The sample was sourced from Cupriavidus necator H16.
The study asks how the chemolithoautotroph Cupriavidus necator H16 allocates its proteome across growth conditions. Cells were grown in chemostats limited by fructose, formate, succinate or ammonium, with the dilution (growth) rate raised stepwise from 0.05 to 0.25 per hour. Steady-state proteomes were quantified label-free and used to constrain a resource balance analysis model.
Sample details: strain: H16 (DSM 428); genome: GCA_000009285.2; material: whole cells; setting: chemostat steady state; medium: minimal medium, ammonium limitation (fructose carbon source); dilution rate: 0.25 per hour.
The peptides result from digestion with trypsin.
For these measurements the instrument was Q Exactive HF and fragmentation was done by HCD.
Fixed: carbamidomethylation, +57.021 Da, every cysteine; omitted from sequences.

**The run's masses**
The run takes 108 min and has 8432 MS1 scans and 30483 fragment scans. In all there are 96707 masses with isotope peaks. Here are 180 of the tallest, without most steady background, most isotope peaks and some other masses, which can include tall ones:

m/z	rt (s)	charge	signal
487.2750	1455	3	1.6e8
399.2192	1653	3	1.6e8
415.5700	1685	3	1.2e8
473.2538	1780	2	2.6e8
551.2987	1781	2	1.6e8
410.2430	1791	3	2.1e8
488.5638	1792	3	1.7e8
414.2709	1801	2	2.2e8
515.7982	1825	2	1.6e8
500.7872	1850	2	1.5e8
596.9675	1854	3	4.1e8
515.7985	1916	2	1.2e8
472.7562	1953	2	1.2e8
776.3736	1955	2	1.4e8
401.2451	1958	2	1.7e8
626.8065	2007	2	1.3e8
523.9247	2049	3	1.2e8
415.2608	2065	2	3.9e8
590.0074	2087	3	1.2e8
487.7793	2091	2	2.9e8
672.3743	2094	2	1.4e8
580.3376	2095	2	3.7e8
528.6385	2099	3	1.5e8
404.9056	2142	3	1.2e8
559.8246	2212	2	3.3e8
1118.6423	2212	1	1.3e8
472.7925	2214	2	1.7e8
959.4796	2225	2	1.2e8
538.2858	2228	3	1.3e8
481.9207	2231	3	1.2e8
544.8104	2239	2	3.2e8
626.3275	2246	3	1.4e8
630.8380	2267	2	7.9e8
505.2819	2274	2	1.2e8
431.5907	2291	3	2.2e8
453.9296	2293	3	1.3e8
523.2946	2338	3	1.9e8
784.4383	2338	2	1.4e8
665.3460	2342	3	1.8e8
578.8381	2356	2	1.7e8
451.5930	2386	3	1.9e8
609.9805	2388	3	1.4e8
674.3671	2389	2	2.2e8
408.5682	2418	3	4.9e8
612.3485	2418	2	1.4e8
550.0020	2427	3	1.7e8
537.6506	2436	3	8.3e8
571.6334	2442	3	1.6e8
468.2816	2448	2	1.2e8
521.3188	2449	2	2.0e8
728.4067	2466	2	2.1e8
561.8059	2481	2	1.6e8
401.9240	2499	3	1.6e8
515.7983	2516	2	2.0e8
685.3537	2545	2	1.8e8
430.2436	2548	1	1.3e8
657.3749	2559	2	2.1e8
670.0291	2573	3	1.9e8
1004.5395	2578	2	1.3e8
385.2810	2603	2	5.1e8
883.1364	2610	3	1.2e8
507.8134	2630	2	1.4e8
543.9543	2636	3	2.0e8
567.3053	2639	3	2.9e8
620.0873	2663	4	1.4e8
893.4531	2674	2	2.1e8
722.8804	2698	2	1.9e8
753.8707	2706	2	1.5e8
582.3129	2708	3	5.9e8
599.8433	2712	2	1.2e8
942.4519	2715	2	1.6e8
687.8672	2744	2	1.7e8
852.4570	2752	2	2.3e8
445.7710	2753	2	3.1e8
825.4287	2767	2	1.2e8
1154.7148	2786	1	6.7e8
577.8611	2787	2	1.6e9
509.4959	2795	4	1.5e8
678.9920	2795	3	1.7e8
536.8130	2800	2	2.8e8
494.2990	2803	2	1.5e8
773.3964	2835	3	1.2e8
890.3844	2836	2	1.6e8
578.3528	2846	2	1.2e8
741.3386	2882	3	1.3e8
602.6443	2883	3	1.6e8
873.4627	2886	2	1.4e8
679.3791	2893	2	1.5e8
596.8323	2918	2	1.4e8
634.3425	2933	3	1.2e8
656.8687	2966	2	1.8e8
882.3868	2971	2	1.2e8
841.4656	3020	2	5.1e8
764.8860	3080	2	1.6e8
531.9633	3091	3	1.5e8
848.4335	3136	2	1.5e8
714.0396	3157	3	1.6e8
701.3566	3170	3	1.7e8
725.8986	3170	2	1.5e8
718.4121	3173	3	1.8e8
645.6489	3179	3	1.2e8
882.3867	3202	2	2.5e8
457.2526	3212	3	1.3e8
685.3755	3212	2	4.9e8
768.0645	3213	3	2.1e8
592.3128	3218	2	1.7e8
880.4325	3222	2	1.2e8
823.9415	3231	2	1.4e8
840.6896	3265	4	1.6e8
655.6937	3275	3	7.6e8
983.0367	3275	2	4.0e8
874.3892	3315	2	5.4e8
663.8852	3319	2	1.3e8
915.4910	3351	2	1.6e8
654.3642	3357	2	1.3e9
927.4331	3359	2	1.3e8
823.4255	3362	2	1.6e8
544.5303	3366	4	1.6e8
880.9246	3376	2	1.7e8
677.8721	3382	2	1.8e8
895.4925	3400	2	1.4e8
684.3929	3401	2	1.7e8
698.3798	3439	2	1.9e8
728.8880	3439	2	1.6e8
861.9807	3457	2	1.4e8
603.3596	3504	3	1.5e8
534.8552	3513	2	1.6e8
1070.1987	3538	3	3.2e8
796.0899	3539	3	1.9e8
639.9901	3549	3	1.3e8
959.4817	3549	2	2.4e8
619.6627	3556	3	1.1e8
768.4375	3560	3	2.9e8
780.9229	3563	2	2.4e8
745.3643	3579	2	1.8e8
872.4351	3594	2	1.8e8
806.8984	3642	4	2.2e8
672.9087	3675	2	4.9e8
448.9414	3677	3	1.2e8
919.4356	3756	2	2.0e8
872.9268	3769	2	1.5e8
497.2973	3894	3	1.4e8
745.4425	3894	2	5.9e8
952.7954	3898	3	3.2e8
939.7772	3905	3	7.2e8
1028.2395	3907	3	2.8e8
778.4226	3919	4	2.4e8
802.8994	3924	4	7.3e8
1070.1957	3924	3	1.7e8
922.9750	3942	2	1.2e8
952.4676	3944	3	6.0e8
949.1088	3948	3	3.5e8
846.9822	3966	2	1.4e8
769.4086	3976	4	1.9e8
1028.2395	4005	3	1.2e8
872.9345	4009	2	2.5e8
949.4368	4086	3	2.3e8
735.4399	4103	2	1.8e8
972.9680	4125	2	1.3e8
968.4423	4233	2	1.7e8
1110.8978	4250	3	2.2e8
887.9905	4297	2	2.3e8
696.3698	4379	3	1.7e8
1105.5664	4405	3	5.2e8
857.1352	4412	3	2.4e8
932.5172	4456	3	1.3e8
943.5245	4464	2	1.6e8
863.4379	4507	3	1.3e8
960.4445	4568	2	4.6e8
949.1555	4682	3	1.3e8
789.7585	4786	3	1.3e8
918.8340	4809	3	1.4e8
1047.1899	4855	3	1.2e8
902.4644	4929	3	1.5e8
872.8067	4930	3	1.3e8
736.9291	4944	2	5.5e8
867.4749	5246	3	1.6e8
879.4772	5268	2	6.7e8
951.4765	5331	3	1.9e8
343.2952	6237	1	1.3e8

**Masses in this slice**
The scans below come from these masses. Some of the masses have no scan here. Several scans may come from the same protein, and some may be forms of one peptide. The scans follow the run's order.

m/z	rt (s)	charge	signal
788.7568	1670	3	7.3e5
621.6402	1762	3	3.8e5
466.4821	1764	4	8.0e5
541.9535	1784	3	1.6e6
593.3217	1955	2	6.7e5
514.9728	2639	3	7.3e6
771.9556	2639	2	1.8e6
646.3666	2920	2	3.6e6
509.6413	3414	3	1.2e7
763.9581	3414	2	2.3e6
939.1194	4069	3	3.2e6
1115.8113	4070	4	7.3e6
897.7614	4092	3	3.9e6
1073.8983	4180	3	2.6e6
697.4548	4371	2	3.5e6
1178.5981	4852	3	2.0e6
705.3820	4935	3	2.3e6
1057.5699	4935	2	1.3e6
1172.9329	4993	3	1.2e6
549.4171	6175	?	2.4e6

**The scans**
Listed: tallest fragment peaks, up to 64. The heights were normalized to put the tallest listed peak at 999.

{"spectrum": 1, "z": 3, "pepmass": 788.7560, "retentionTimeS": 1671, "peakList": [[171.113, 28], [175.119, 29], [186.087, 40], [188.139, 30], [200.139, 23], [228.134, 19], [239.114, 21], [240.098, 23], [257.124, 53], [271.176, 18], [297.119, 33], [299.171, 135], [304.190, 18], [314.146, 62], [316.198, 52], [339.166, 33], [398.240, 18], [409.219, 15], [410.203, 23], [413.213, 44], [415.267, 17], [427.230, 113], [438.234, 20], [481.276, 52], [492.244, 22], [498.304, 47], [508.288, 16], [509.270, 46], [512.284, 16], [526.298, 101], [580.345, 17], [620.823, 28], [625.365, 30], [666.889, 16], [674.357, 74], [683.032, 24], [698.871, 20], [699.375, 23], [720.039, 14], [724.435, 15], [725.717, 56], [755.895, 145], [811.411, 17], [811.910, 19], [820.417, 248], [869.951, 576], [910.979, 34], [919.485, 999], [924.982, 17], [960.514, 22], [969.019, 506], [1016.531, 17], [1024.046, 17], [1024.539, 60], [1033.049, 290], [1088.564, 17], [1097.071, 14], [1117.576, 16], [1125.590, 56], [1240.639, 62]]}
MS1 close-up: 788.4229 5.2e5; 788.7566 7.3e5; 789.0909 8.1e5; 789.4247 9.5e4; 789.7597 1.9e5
Peaks accounted for: 919.49 -> y19++, 869.95 -> y18++, 969.02 -> y20++, 1033.05 -> y21++, 820.42 -> y17++, 755.90 -> y16++, 299.17 -> b3+, 427.23 -> b4+, 526.30 -> b5+, 674.36 -> y7+, 314.15 -> GQQ internal, 1240.64 -> y14+, 1024.54 -> y21-NH3++, 1125.59 -> y23++, 257.12 -> QQ internal, 498.30 -> a5+, 509.27 -> b5-NH3+, 413.21 -> GQQV internal, 186.09 -> GQ internal, 910.98 -> y19-NH3++, 625.37 -> b6+, 175.12 -> y1+, 171.11 -> b2+, 620.82 -> y14++, 200.14 -> QV-CO internal, 410.20 -> b4-NH3+, 699.38 -> y15++ iso1, 960.51 -> y20-NH3++, 698.87 -> y15++, 228.13 -> QV internal, 811.91 -> y17-NH3++, 271.18 -> a3+, 1088.56 -> y22-NH3++, 1024.05 -> b21++, 811.41 -> y17-H2O++, 508.29 -> b5-H2O+, 409.22 -> b4-H2O+, 724.44 -> b7+, 1097.07 -> y22++
Assignment: LGQQVVVENRPGAGGNIGTQAAAR as its M+1 isotope (very strong, 99%)
Protein: Probable extra-cytoplasmic solute receptor (H16_B2116, Q0JZC6)

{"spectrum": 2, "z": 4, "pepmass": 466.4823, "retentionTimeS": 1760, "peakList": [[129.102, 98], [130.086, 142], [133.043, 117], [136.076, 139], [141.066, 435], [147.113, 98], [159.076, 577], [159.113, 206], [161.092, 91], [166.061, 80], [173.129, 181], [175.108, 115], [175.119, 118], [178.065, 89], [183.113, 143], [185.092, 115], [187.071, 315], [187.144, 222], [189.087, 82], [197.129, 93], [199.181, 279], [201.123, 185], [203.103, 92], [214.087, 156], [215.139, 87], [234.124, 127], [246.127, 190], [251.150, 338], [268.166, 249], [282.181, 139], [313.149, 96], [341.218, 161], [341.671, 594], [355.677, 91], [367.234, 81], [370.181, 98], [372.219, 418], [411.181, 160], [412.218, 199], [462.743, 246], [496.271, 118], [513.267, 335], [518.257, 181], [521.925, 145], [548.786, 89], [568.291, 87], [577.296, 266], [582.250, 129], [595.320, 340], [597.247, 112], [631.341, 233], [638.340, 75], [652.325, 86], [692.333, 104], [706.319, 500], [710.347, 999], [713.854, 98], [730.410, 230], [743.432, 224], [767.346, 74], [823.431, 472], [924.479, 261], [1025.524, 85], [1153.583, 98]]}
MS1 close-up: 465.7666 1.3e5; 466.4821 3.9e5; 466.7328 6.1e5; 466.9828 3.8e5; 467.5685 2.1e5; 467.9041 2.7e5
Peaks accounted for: 710.35 -> y5+, 159.08 -> a2+, 823.43 -> y6+, 595.32 -> y4+, 251.15 -> LH internal, 513.27 -> y8++, 187.07 -> b2+, 924.48 -> y7+, 462.74 -> y7++, 187.14 -> TL-CO internal, 412.22 -> y6++, 411.18 -> LHC internal, 521.93 -> y13+++, 130.09 -> y1-NH3+, 136.08 -> Y immonium, 133.04 -> C(cam) immonium, 175.11 -> TT-CO internal, 185.09 -> TT-H2O internal, 597.25 -> b5+, 692.33 -> y5-H2O+, 147.11 -> y1+, 713.85 -> y12++, 129.10 -> y1-H2O+, 197.13 -> TL-H2O internal, 203.10 -> TT internal, 355.68 -> y5++, 548.79 -> y9++, 215.14 -> TL internal, 1025.52 -> y8+, 767.35 -> b7+
Assignment: GELHCIGATTLDEYRK (very strong, 99%)
Protein: Chaperone protein ClpB (clpB1, Q0K9H5)

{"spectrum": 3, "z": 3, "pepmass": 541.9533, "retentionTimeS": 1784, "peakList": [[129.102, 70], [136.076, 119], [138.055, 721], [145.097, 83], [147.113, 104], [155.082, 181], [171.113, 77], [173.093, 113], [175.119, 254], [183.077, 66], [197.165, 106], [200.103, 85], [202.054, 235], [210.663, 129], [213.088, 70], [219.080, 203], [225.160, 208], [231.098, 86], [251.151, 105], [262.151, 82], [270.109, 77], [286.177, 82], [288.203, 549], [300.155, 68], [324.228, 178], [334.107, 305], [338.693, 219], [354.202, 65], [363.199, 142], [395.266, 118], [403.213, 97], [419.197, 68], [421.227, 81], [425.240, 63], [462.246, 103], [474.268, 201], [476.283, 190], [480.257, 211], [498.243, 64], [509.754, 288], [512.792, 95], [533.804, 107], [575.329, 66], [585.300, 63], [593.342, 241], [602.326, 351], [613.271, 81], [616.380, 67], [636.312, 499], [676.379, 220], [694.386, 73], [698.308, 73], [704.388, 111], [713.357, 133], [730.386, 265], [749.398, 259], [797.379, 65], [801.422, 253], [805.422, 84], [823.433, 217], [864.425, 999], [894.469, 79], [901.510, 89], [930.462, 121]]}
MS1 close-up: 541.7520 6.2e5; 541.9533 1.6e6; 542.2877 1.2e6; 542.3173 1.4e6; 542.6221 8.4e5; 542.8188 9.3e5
Peaks accounted for: 288.20 -> y2+, 602.33 -> y5+, 730.39 -> y6+, 175.12 -> y1+, 801.42 -> y7+, 593.34 -> b6+, 676.38 -> b7-H2O+, 338.69 -> b7-H2O++, 823.43 -> b8+, 480.26 -> b5+, 474.27 -> y4+, 713.36 -> y6-NH3+, 930.46 -> y8+, 251.15 -> b2+, 462.25 -> b5-H2O+, 403.21 -> b8-H2O++, 805.42 -> b8-H2O+, 286.18 -> ATL internal, 894.47 -> b9+, 694.39 -> b7+, 300.16 -> ADL internal, 575.33 -> b6-H2O+, 585.30 -> y5-NH3+
Assignment: HLGATLTEAQQADLR (very strong, 99%)
Protein: Aminoglycoside phosphotransferase (H16_A0510, Q0KEB1)

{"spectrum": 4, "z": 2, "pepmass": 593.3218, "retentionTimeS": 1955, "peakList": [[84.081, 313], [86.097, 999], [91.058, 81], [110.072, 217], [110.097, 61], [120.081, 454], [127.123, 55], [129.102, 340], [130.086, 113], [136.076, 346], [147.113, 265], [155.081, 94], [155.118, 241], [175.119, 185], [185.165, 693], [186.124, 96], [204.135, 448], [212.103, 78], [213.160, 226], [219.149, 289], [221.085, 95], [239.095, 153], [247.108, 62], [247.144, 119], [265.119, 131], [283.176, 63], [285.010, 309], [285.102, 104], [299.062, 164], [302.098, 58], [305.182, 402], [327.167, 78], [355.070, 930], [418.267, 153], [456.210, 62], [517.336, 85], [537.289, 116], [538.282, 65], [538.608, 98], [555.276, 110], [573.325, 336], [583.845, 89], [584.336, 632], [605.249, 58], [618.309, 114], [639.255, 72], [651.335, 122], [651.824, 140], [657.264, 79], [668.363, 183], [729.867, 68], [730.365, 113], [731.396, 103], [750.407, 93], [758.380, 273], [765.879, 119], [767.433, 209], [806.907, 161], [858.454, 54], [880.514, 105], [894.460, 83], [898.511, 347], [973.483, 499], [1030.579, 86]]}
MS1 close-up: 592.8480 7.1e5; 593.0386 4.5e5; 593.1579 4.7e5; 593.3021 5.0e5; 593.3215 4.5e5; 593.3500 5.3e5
Peaks accounted for: 86.10 -> L/I immonium, 185.17 -> a2+, 973.48 -> y9+, 129.10 -> y1-H2O+, 573.33 -> y5+, 84.08 -> K-NH3 immonium, 147.11 -> y1+, 213.16 -> b2+, 130.09 -> y1-NH3+, 302.10 -> N[Deamidated]GE internal, 858.45 -> y8+
Assignment: IVN[Deamidated]GEVPESLK (moderate, 70%)
Protein: Chaperone protein ClpB (clpB1, Q0K9H5), if the peptide is right

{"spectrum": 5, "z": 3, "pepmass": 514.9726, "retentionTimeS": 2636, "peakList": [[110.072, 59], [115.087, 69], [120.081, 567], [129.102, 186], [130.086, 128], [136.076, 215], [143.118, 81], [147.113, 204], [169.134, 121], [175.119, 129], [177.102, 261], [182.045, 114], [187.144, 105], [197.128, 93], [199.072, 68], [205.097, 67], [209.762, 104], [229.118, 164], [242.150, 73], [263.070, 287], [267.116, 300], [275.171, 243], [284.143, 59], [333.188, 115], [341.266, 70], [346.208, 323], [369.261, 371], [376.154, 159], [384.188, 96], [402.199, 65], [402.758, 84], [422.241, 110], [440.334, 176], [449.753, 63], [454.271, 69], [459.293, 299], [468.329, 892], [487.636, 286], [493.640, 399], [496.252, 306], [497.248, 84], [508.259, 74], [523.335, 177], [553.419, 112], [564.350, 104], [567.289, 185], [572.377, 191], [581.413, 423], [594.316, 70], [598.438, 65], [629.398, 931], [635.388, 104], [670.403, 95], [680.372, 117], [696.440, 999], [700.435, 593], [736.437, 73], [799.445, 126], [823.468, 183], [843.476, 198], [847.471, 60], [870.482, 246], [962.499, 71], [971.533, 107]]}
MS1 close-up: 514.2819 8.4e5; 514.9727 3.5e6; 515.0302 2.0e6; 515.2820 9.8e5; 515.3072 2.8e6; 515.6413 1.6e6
Peaks accounted for: 696.44 -> b6+, 629.40 -> y7+, 468.33 -> b4+, 700.44 -> y8+, 120.08 -> b2-NH3++, 581.41 -> b5+, 493.64 -> precursor-CH4SO+++, 369.26 -> b3+, 346.21 -> y4+, 459.29 -> y5+, 263.07 -> DM[Oxidation] internal, 275.17 -> y3+, 147.11 -> y1+, 843.48 -> b7+, 572.38 -> y6+, 129.10 -> y1-H2O+, 440.33 -> a4+, 229.12 -> LD internal, 376.15 -> LDM[Oxidation] internal, 130.09 -> y1-NH3+, 553.42 -> a5+, 422.24 -> b7++, 971.53 -> b9+, 242.15 -> AGL internal, 962.50 -> y10+, 341.27 -> a3+, 847.47 -> y9+
Assignment: RVLVLDM[Oxidation]AGLLAGAK (very strong, 99%)
Protein: Chaperone protein ClpB (clpB1, Q0K9H5)

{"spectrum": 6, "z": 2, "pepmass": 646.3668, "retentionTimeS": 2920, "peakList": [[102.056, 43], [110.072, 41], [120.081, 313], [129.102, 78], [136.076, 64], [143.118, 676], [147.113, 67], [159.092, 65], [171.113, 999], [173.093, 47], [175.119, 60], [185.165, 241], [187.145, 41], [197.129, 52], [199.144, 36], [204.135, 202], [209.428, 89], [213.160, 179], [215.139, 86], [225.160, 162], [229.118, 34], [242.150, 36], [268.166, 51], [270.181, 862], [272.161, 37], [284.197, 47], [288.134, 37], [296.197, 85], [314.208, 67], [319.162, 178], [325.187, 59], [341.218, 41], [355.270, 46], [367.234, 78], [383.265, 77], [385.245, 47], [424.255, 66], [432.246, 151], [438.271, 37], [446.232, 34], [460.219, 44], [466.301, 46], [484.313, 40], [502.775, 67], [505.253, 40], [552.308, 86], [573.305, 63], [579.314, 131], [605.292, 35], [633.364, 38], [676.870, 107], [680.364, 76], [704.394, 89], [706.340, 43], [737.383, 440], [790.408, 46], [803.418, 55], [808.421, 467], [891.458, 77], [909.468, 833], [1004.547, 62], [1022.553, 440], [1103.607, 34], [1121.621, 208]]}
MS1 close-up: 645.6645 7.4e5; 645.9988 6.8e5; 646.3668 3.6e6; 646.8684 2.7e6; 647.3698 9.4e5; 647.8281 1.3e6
Peaks accounted for: 171.11 -> b2+, 270.18 -> b3+, 909.47 -> y9+, 143.12 -> a2+, 808.42 -> y8+, 1022.55 -> y10+, 737.38 -> y7+, 120.08 -> F immonium, 185.17 -> VL-CO internal, 1121.62 -> y11+, 204.14 -> y2+, 213.16 -> VL internal, 319.16 -> y3+, 432.25 -> y4+, 579.31 -> y5+, 552.31 -> y11-H2O++, 215.14 -> LT internal, 296.20 -> VLT-H2O internal, 129.10 -> y1-H2O+, 891.46 -> y9-H2O+, 383.27 -> b4+, 680.36 -> y6+, 502.78 -> y10-H2O++, 314.21 -> VLT internal, 147.11 -> y1+, 1004.55 -> y10-H2O+, 197.13 -> LT-H2O internal, 385.25 -> VLTA internal, 173.09 -> TA internal, 790.41 -> y8-H2O+, 355.27 -> a4+, 466.30 -> b5-H2O+, 187.15 -> LT-CO internal, 484.31 -> b5+, 199.14 -> VV internal, 446.23 -> y9-H2O++, 229.12 -> LD internal, 1103.61 -> y11-H2O+
Assignment: AVVLTAGTFLDGK (very strong, 99%)
Protein: tRNA uridine 5-carboxymethylaminomethyl modification enzyme MnmG (mnmG, Q0K5L6)

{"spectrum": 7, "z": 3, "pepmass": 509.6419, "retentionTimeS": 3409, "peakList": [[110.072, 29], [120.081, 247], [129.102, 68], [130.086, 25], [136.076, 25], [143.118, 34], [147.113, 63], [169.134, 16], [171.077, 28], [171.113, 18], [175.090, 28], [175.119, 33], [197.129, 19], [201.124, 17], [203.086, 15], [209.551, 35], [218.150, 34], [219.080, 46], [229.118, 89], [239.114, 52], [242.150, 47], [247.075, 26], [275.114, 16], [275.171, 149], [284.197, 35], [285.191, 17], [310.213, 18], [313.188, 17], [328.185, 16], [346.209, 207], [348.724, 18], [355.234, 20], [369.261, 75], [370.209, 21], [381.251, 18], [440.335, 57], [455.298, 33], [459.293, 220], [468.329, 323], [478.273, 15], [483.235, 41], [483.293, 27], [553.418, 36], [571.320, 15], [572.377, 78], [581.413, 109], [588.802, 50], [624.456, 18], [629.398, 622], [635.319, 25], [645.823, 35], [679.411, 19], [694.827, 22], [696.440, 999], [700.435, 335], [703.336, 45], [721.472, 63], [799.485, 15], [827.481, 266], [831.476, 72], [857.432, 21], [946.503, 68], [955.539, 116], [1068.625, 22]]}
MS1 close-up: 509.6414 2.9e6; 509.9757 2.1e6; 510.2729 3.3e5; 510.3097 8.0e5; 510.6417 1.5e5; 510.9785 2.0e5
Against scan 5, this peptide measures about 15.99 Da lighter. The peaks in common include that scan's b6+, y1+, y3+, y4+, y5+, y6+, y7+ and y8+. Shifted by that mass: that scan's b7+ to 827.48, b9+ to 955.54, y9+ to 831.48, y10+ to 946.50.
Peaks accounted for: 696.44 -> b6+, 629.40 -> y7+, 700.44 -> y8+, 468.33 -> b4+, 827.48 -> b7+, 120.08 -> b2-NH3++, 459.29 -> y5+, 346.21 -> y4+, 275.17 -> y3+, 955.54 -> b9+, 581.41 -> b5+, 229.12 -> LD internal, 572.38 -> y6+, 369.26 -> b3+, 831.48 -> y9+, 946.50 -> y10+, 129.10 -> y1-H2O+, 147.11 -> y1+, 440.34 -> a4+, 242.15 -> AGL internal, 219.08 -> DM-CO internal, 553.42 -> a5+, 284.20 -> GLL internal, 143.12 -> GL-CO internal, 218.15 -> y2+, 175.09 -> MA-CO internal, 247.08 -> DM internal, 130.09 -> y1-NH3+, 1068.63 -> b10+, 355.23 -> AGLL internal, 679.41 -> b6-NH3+, 171.11 -> GL internal, 348.72 -> b6++, 313.19 -> LAGA internal, 201.12 -> y2-NH3+, 328.19 -> VLD internal, 478.27 -> b9++, 799.49 -> a7+, 203.09 -> MA internal, 571.32 -> y12-NH3++
Assignment: RVLVLDMAGLLAGAK (very strong, 99%)
Protein: Chaperone protein ClpB (clpB1, Q0K9H5)

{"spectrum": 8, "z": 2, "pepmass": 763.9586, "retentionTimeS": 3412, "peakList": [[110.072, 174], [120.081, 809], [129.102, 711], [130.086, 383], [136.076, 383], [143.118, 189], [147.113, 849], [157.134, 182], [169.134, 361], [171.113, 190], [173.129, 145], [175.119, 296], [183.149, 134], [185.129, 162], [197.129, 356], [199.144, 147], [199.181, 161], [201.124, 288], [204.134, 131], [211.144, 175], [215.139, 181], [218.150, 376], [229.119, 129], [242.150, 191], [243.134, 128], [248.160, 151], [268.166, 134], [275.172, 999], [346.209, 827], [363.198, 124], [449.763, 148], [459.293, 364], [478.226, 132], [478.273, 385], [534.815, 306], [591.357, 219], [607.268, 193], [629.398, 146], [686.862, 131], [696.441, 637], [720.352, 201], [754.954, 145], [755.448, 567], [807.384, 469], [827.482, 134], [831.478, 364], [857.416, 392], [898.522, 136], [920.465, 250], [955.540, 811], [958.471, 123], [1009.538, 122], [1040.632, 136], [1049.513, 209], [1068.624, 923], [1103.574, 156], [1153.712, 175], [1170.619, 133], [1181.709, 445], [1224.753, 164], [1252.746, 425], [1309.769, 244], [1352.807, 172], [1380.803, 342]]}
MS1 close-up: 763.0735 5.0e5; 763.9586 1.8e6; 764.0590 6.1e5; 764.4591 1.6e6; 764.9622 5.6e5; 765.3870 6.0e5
The same neutral mass as scan 7, in a different charge state and at about the same time. Recurring here: scan 7's b10+, y1+, y2+, y3+, y4+, y5+, y7+ and y9+.
Peaks accounted for: 275.17 -> y3+, 1068.62 -> b10+, 147.11 -> y1+, 346.21 -> y4+, 955.54 -> b9+, 129.10 -> y1-H2O+, 696.44 -> b6+, 755.45 -> precursor-NH3++, 1181.71 -> b11+, 1252.75 -> b12+, 478.27 -> b9++, 130.09 -> y1-NH3+, 218.15 -> y2+, 831.48 -> y9+, 459.29 -> y5+, 1380.80 -> b14+, 534.82 -> b10++, 201.12 -> y2-NH3+, 1309.77 -> b13+, 591.36 -> b11++, 242.15 -> AGL internal, 171.11 -> GL internal, 143.12 -> GL-CO internal, 157.13 -> LA-CO internal, 1153.71 -> a11+, 1352.81 -> y14-H2O+, 1224.75 -> a12+, 185.13 -> LA internal, 449.76 -> b8++, 629.40 -> y7+, 754.95 -> precursor-H2O++, 1040.63 -> a10+, 898.52 -> b8+, 827.48 -> b7+, 229.12 -> LD internal
Assignment: RVLVLDMAGLLAGAK (very strong, 99%)
Protein: Chaperone protein ClpB (clpB1, Q0K9H5)

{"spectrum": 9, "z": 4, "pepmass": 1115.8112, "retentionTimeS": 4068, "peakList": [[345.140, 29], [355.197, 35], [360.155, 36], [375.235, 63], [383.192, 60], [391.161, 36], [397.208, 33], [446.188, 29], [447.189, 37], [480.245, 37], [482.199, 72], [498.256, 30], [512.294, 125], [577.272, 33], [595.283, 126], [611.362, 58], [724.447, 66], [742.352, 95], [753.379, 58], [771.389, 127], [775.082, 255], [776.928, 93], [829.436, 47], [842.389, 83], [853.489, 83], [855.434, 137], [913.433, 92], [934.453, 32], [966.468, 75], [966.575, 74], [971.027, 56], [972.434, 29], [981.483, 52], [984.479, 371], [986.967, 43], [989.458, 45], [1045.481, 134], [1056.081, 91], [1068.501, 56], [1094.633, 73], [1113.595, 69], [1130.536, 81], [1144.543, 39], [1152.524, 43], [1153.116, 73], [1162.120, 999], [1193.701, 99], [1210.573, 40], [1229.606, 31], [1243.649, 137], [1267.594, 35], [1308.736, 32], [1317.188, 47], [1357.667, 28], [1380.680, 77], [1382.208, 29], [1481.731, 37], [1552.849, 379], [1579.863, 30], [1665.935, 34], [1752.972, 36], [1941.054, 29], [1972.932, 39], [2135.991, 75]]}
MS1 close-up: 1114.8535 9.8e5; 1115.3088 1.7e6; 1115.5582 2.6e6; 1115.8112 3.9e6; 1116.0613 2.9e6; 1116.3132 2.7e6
Peaks accounted for: 1162.12 -> y21++, 1552.85 -> y13+, 984.48 -> b8+, 775.08 -> y21+++, 1243.65 -> y22++, 855.43 -> b7+, 595.28 -> b5+, 512.29 -> y4+, 1193.70 -> y10+, 742.35 -> b6+, 776.93 -> y13++, 913.43 -> b16++, 1056.08 -> y19++, 853.49 -> y7+, 1380.68 -> b12+, 2135.99 -> b18+, 966.47 -> b8-H2O+, 966.58 -> y8+, 1094.63 -> y9+, 1153.12 -> y21-H2O++, 482.20 -> b4+, 1113.60 -> y20++, 724.45 -> y6+, 375.24 -> y3+, 383.19 -> PN[Deamidated]GI internal, 611.36 -> y5+, 1068.50 -> b18++, 971.03 -> y17++, 1317.19 -> y23++, 829.44 -> y22+++, 986.97 -> b17++, 1210.57 -> b10+, 1972.93 -> b17+, 1481.73 -> b13+, 391.16 -> NEF internal, 1752.97 -> y15+, 360.16 -> PFD internal, 1267.59 -> b11+, 1665.94 -> y14+, 397.21 -> PEGL internal, 577.27 -> b5-H2O+, 1308.74 -> y11+, 498.26 -> PEGLT internal, 1941.05 -> y17+, 345.14 -> TNE internal, 446.19 -> TTNE internal
Assignment: ESHQIFLEPEGLTTNEFYPN[Deamidated]GISTSLPFDVQLELVHSIR as its M+2 isotope (strong, 90%)
Protein: tRNA uridine 5-carboxymethylaminomethyl modification enzyme MnmG (mnmG, Q0K5L6)

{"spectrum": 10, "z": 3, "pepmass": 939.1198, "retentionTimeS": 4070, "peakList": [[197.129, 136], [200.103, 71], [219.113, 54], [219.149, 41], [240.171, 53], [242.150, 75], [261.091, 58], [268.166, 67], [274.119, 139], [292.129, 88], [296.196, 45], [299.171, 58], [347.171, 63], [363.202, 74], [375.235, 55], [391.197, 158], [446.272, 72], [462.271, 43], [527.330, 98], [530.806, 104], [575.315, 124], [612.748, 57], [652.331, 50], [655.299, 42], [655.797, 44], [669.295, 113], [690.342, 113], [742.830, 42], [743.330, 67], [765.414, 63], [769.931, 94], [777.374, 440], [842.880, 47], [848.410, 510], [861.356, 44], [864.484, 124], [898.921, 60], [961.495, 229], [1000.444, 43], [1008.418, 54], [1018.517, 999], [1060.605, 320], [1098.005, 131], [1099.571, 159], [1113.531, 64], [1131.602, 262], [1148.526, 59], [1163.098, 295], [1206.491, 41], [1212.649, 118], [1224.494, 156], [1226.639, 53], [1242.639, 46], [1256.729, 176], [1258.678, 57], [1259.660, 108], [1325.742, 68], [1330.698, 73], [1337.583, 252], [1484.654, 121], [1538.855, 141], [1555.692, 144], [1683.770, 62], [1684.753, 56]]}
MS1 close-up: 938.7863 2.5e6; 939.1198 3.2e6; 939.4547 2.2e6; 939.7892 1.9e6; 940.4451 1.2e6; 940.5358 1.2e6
Peaks accounted for: 1018.52 -> y10+, 848.41 -> y8+, 777.37 -> y7+, 1131.60 -> y11+, 1337.58 -> b11+, 961.50 -> y9+, 1224.49 -> b10+, 1555.69 -> b13+, 575.32 -> y5+, 1484.65 -> b12+, 669.30 -> b11++, 690.34 -> y6+, 1259.66 -> y12+, 242.15 -> QL internal, 1330.70 -> y13+, 446.27 -> y4+, 200.10 -> AQ internal, 743.33 -> b12++ iso1, 347.17 -> FAQ internal, 898.92 -> b15++, 261.09 -> b2+, 299.17 -> QLG internal, 612.75 -> b10++, 375.24 -> y3+, 1008.42 -> b8+, 219.11 -> FA internal, 1242.64 -> y12-NH3+, 861.36 -> b7+, 742.83 -> b12++, 1206.49 -> b10-H2O+
Assignment: MESTFHQFSELFAQLGLASDEASIR as its M+1 isotope (very strong, 99%)
Protein: DUF2789 domain-containing protein (H16_A1448, Q0KBN8)

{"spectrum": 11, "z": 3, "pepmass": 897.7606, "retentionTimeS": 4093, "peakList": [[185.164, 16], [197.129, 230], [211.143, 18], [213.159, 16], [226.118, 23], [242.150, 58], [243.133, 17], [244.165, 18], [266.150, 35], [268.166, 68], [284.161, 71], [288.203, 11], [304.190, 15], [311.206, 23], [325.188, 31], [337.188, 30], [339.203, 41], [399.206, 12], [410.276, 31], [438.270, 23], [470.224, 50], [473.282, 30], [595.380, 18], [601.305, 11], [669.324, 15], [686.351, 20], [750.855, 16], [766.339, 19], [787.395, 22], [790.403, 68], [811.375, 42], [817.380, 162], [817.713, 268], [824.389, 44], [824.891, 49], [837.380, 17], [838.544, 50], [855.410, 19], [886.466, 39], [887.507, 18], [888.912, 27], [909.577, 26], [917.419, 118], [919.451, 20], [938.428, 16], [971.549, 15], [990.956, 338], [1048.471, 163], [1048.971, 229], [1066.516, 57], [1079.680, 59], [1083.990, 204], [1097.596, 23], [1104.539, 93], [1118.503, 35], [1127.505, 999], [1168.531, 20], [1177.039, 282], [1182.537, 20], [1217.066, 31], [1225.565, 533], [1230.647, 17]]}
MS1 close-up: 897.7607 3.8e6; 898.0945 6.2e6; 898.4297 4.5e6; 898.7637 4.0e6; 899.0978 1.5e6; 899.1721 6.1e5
Peaks accounted for: 1127.51 -> y18++, 1225.57 -> y20++, 990.96 -> y15++, 1177.04 -> y19++, 817.71 -> y20+++ iso1, 197.13 -> PV internal, 1048.97 -> y16++ iso1, 1083.99 -> y17++, 1048.47 -> y16++, 817.38 -> y20+++, 917.42 -> y14++, 284.16 -> PVS internal, 268.17 -> GLP internal, 790.40 -> y6+, 242.15 -> b3+, 1066.52 -> y8+, 470.22 -> PVSAD internal, 824.89 -> y12++ iso1, 824.39 -> y12++, 339.20 -> b4+, 1118.50 -> y18-H2O++, 266.15 -> PVS-H2O internal, 410.28 -> a5+, 473.28 -> y4+, 888.91 -> y13++, 438.27 -> b5+, 311.21 -> a4+, 919.45 -> y7+, 1168.53 -> y19-NH3++, 211.14 -> LP internal, 750.86 -> y11++, 669.32 -> y10++
Assignment: AGLPVSADFGEFYRDFEWMGLQR (very strong, 99%)
Protein: Aminoglycoside phosphotransferase (H16_A0510, Q0KEB1)

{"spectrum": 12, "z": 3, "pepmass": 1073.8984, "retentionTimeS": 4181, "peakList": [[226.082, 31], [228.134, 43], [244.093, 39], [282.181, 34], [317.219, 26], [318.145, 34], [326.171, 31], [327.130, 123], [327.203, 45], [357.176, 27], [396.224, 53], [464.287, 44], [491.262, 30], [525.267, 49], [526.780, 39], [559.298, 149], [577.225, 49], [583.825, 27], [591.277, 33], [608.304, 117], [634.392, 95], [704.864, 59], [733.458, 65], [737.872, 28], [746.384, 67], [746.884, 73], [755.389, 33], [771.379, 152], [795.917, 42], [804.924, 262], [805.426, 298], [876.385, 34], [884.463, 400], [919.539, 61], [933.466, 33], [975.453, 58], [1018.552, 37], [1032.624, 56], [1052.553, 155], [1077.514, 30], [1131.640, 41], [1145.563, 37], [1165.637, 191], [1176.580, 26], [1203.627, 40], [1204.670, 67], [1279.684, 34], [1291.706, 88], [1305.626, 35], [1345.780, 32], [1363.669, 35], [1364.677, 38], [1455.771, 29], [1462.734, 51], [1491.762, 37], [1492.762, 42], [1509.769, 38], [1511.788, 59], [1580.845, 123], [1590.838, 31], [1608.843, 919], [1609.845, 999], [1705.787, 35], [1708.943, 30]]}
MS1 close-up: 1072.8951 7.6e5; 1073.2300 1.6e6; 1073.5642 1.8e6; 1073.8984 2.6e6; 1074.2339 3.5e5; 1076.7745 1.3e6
Peaks accounted for: 1609.85 -> b15+ iso1, 1608.84 -> b15+, 884.46 -> b8+, 805.43 -> b15++ iso1, 804.92 -> b15++, 1165.64 -> b11+, 1052.55 -> b10+, 771.38 -> b7+, 559.30 -> b5+, 1580.85 -> a15+, 634.39 -> y6+, 1291.71 -> y12+, 746.88 -> b14-H2O++ iso1, 746.38 -> b14-H2O++, 1204.67 -> y11+, 733.46 -> y7+, 919.54 -> y8+, 1511.79 -> y14+, 704.86 -> b13++, 1032.62 -> y9+, 396.22 -> PAIN internal, 577.23 -> PGYSGD internal, 525.27 -> PAINE internal, 464.29 -> y4+, 228.13 -> IN internal, 1492.76 -> b14-H2O+ iso1, 795.92 -> b15-H2O++, 244.09 -> NE internal, 526.78 -> b10++, 1509.77 -> b14+, 1491.76 -> b14-H2O+, 318.15 -> PGY internal, 1279.68 -> b12+, 282.18 -> IPA internal, 755.39 -> b14++, 226.08 -> NE-H2O internal, 326.17 -> PDI internal, 1590.84 -> b15-H2O+, 491.26 -> b9++, 357.18 -> INE internal, 317.22 -> y3+
Assignment: RSPFAPDIPAINETVPGYSGDLWVGLFAVK as its M+3 isotope (very strong, 99%)
Protein: Probable extra-cytoplasmic solute receptor (H16_B2116, Q0JZC6)

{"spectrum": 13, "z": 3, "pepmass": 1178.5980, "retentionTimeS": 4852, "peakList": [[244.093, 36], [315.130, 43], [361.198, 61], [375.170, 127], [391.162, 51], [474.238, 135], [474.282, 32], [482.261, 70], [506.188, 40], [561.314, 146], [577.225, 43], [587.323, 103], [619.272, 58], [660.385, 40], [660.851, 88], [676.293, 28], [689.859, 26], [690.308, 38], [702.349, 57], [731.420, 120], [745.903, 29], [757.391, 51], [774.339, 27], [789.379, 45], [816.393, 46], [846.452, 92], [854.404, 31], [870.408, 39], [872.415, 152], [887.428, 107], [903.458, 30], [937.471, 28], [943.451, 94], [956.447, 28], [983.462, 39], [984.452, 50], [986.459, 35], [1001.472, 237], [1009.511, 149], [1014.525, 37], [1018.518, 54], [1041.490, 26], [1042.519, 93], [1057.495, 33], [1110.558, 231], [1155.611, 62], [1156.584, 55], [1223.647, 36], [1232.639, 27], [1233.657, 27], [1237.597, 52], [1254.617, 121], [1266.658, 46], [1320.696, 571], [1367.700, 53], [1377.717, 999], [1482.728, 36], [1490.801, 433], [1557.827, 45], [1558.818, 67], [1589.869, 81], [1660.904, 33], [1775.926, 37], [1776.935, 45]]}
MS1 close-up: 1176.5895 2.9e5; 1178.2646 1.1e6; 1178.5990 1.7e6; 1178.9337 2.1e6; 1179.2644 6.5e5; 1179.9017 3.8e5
Peaks accounted for: 1377.72 -> y12+, 1320.70 -> y11+, 1490.80 -> y13+, 1001.47 -> b10+, 1110.56 -> y9+, 1009.51 -> y8+, 561.31 -> y4+, 474.24 -> b4+, 375.17 -> b3+, 1254.62 -> b13+, 731.42 -> y6+, 887.43 -> b9+, 587.32 -> b5+, 846.45 -> y7+, 660.85 -> y11++, 1589.87 -> y14+, 482.26 -> PGVLD internal, 361.20 -> y2+, 702.35 -> b6+, 1367.70 -> b14+, 1237.60 -> b13-NH3+, 391.16 -> DFQ internal, 984.45 -> b10-NH3+, 816.39 -> b8+, 1266.66 -> y23++, 1776.94 -> y16+ iso1, 315.13 -> QDA internal, 506.19 -> DFQD internal, 660.39 -> y5+, 870.41 -> b9-NH3+, 983.46 -> b10-H2O+, 1775.93 -> y16+, 1223.65 -> y10+, 244.09 -> QD internal, 1482.73 -> b15+, 1660.90 -> y15+, 474.28 -> y3+, 745.90 -> y13++, 937.47 -> b10-CH4SO+
Assignment: NLM[Oxidation]VLDGGANPGVLDFQDAVIGPITYDAVSLWR as its M+1 isotope (very strong, 99%)
Protein: Aminoglycoside phosphotransferase (H16_A0510, Q0KEB1)

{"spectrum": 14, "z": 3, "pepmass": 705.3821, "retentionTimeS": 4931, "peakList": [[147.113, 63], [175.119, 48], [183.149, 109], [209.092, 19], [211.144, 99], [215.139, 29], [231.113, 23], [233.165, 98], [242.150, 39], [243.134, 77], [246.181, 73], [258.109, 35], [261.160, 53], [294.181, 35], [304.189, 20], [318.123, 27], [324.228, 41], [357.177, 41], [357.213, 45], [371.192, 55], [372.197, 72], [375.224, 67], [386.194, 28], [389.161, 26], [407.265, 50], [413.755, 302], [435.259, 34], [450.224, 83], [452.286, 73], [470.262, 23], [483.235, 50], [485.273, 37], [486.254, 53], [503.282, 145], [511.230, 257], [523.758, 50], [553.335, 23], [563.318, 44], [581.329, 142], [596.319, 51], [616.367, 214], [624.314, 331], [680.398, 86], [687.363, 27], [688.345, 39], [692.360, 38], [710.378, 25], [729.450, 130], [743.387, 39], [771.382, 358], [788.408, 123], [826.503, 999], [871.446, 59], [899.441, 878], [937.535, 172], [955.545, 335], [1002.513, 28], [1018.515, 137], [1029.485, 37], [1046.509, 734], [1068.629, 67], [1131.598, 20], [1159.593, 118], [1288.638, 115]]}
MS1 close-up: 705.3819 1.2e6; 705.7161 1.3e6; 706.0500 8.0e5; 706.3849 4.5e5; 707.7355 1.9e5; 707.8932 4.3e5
Peaks accounted for: 826.50 -> y7+, 899.44 -> b7+, 1046.51 -> b8+, 771.38 -> b6+, 955.55 -> y8+, 624.31 -> b5+, 413.76 -> y7++, 511.23 -> b4+, 616.37 -> y5+, 937.54 -> y8-H2O+, 503.28 -> y4+, 581.33 -> PLLQE internal, 1018.52 -> a8+, 729.45 -> y6+, 1159.59 -> b9+, 1288.64 -> b10+, 183.15 -> PL-CO internal, 211.14 -> PL internal, 233.17 -> LF-CO internal, 680.40 -> PLLQEV internal, 450.22 -> b7++, 243.13 -> IE internal, 246.18 -> y2+, 452.29 -> PLLQ internal, 1068.63 -> y9+, 375.22 -> y3+, 147.11 -> y1+, 871.45 -> a7+, 371.19 -> LQE internal, 486.25 -> y4-NH3+, 261.16 -> LF internal, 596.32 -> a5+, 523.76 -> b8++, 483.24 -> a4+, 357.21 -> y3-H2O+, 357.18 -> QEV internal, 324.23 -> PLL internal, 242.15 -> LQ internal, 743.39 -> a6+, 1029.49 -> b8-NH3+, 485.27 -> y4-H2O+, 258.11 -> QE internal, 215.14 -> IE-CO internal, 386.19 -> b6++, 470.26 -> LQEV internal, 1131.60 -> a9+
Assignment: [Gln->pyro-Glu]-QVYHLFQFIEPLLQEVK (very strong, 99%)
Protein: SAM-dependent methyltransferase (H16_A0975, Q0KD03)

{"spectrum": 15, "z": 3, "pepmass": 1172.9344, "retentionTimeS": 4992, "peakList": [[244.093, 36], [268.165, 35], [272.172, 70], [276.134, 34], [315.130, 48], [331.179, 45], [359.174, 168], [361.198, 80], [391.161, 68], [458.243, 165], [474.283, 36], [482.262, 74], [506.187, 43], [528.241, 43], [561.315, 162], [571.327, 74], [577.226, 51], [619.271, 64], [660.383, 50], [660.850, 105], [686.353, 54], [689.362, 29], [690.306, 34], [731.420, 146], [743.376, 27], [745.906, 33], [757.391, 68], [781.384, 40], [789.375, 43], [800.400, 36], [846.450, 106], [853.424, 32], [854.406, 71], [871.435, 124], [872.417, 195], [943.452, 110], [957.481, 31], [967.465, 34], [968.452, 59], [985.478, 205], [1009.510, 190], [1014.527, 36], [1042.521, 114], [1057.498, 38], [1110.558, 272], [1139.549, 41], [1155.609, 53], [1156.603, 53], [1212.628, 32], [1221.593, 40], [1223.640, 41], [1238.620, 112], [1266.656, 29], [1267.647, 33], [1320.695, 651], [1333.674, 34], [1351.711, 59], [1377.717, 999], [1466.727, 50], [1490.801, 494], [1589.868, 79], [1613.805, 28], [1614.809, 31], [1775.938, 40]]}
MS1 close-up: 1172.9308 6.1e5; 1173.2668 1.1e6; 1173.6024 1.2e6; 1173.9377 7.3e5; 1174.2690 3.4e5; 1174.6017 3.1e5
Peaks accounted for: 1377.72 -> y12+, 1320.70 -> y11+, 1490.80 -> y13+, 1110.56 -> y9+, 985.48 -> b10+, 1009.51 -> y8+, 359.17 -> b3+, 458.24 -> b4+, 561.32 -> y4+, 731.42 -> y6+, 871.44 -> b9+, 1238.62 -> b13+, 846.45 -> y7+, 660.85 -> y11++, 361.20 -> y2+, 1589.87 -> y14+, 482.26 -> PGVLD internal, 571.33 -> b5+, 854.41 -> b9-NH3+, 391.16 -> DFQ internal, 968.45 -> b10-NH3+, 1351.71 -> b14+, 686.35 -> b6+, 1466.73 -> b15+, 660.38 -> y5+, 315.13 -> QDA internal, 331.18 -> a3+, 506.19 -> DFQD internal, 1223.64 -> y10+, 1139.55 -> b12+, 1221.59 -> b13-NH3+, 1775.94 -> y16+, 474.28 -> y3+, 244.09 -> QD internal, 800.40 -> b8+, 268.17 -> IGP internal, 276.13 -> FQ internal, 967.47 -> b10-H2O+, 745.91 -> y13++, 853.42 -> b9-H2O+, 957.48 -> a10+, 1614.81 -> b16+ iso1, 1266.66 -> y23++, 689.36 -> y12++, 1613.81 -> b16+, 743.38 -> b7+
Assignment: NLMVLDGGANPGVLDFQDAVIGPITYDAVSLWR (very strong, 99%)
Protein: Aminoglycoside phosphotransferase (H16_A0510, Q0KEB1)

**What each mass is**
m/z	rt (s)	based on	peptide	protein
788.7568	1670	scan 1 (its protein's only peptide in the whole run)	LGQQVVVENRPGAGGNIGTQAAAR as its M+1 isotope	Probable extra-cytoplasmic solute receptor (Q0JZC6) (rests on one peptide)
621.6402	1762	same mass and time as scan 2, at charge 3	GELHCIGATTLDEYRK	clpB1
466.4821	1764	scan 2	GELHCIGATTLDEYRK	clpB1
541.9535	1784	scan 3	HLGATLTEAQQADLR	Aminoglycoside phosphotransferase (Q0KEB1)
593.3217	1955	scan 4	IVN[Deamidated]GEVPESLK (uncertain)	clpB1, if the peptide is right
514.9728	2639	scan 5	RVLVLDM[Oxidation]AGLLAGAK	clpB1
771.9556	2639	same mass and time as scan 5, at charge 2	RVLVLDM[Oxidation]AGLLAGAK	clpB1
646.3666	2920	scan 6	AVVLTAGTFLDGK	mnmG
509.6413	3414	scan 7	RVLVLDMAGLLAGAK	clpB1
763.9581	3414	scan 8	RVLVLDMAGLLAGAK	clpB1
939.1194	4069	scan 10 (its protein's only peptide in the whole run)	MESTFHQFSELFAQLGLASDEASIR as its M+1 isotope	DUF2789 domain-containing protein (Q0KBN8) (rests on one peptide)
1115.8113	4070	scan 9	ESHQIFLEPEGLTTNEFYPN[Deamidated]GISTSLPFDVQLELVHSIR as its M+2 isotope	mnmG
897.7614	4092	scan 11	AGLPVSADFGEFYRDFEWMGLQR	Aminoglycoside phosphotransferase (Q0KEB1)
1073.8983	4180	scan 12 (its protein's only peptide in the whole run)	RSPFAPDIPAINETVPGYSGDLWVGLFAVK as its M+3 isotope	Probable extra-cytoplasmic solute receptor (Q0JZC6) (rests on one peptide)
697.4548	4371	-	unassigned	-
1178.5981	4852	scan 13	NLM[Oxidation]VLDGGANPGVLDFQDAVIGPITYDAVSLWR as its M+1 isotope	Aminoglycoside phosphotransferase (Q0KEB1)
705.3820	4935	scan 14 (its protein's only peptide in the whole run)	[Gln->pyro-Glu]-QVYHLFQFIEPLLQEVK	SAM-dependent methyltransferase (Q0KD03) (rests on one peptide)
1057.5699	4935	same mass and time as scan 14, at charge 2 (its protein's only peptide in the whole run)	[Gln->pyro-Glu]-QVYHLFQFIEPLLQEVK	SAM-dependent methyltransferase (Q0KD03) (rests on one peptide)
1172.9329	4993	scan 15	NLMVLDGGANPGVLDFQDAVIGPITYDAVSLWR	Aminoglycoside phosphotransferase (Q0KEB1)
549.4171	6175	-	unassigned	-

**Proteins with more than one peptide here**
- Scans 1 and 12: 2 peptides of Probable extra-cytoplasmic solute receptor (H16_B2116, Q0JZC6). These scans cover residues 63-86 and 233-262 of its 327 residues.
- Scans 2, 5, 7 and 8: 2 peptides of Chaperone protein ClpB (clpB1, Q0K9H5). These scans cover residues 235-249 and 305-320 of its 862 residues. Scan 4 may belong here too.
- Scans 3, 11, 13 and 15: 3 peptides of Aminoglycoside phosphotransferase (H16_A0510, Q0KEB1). These scans cover residues 163-177, 203-235 and 260-282 of its 344 residues.
- Scans 6 and 9: 2 peptides of tRNA uridine 5-carboxymethylaminomethyl modification enzyme MnmG (mnmG, Q0K5L6). These scans cover residues 150-162 and 292-330 of its 652 residues.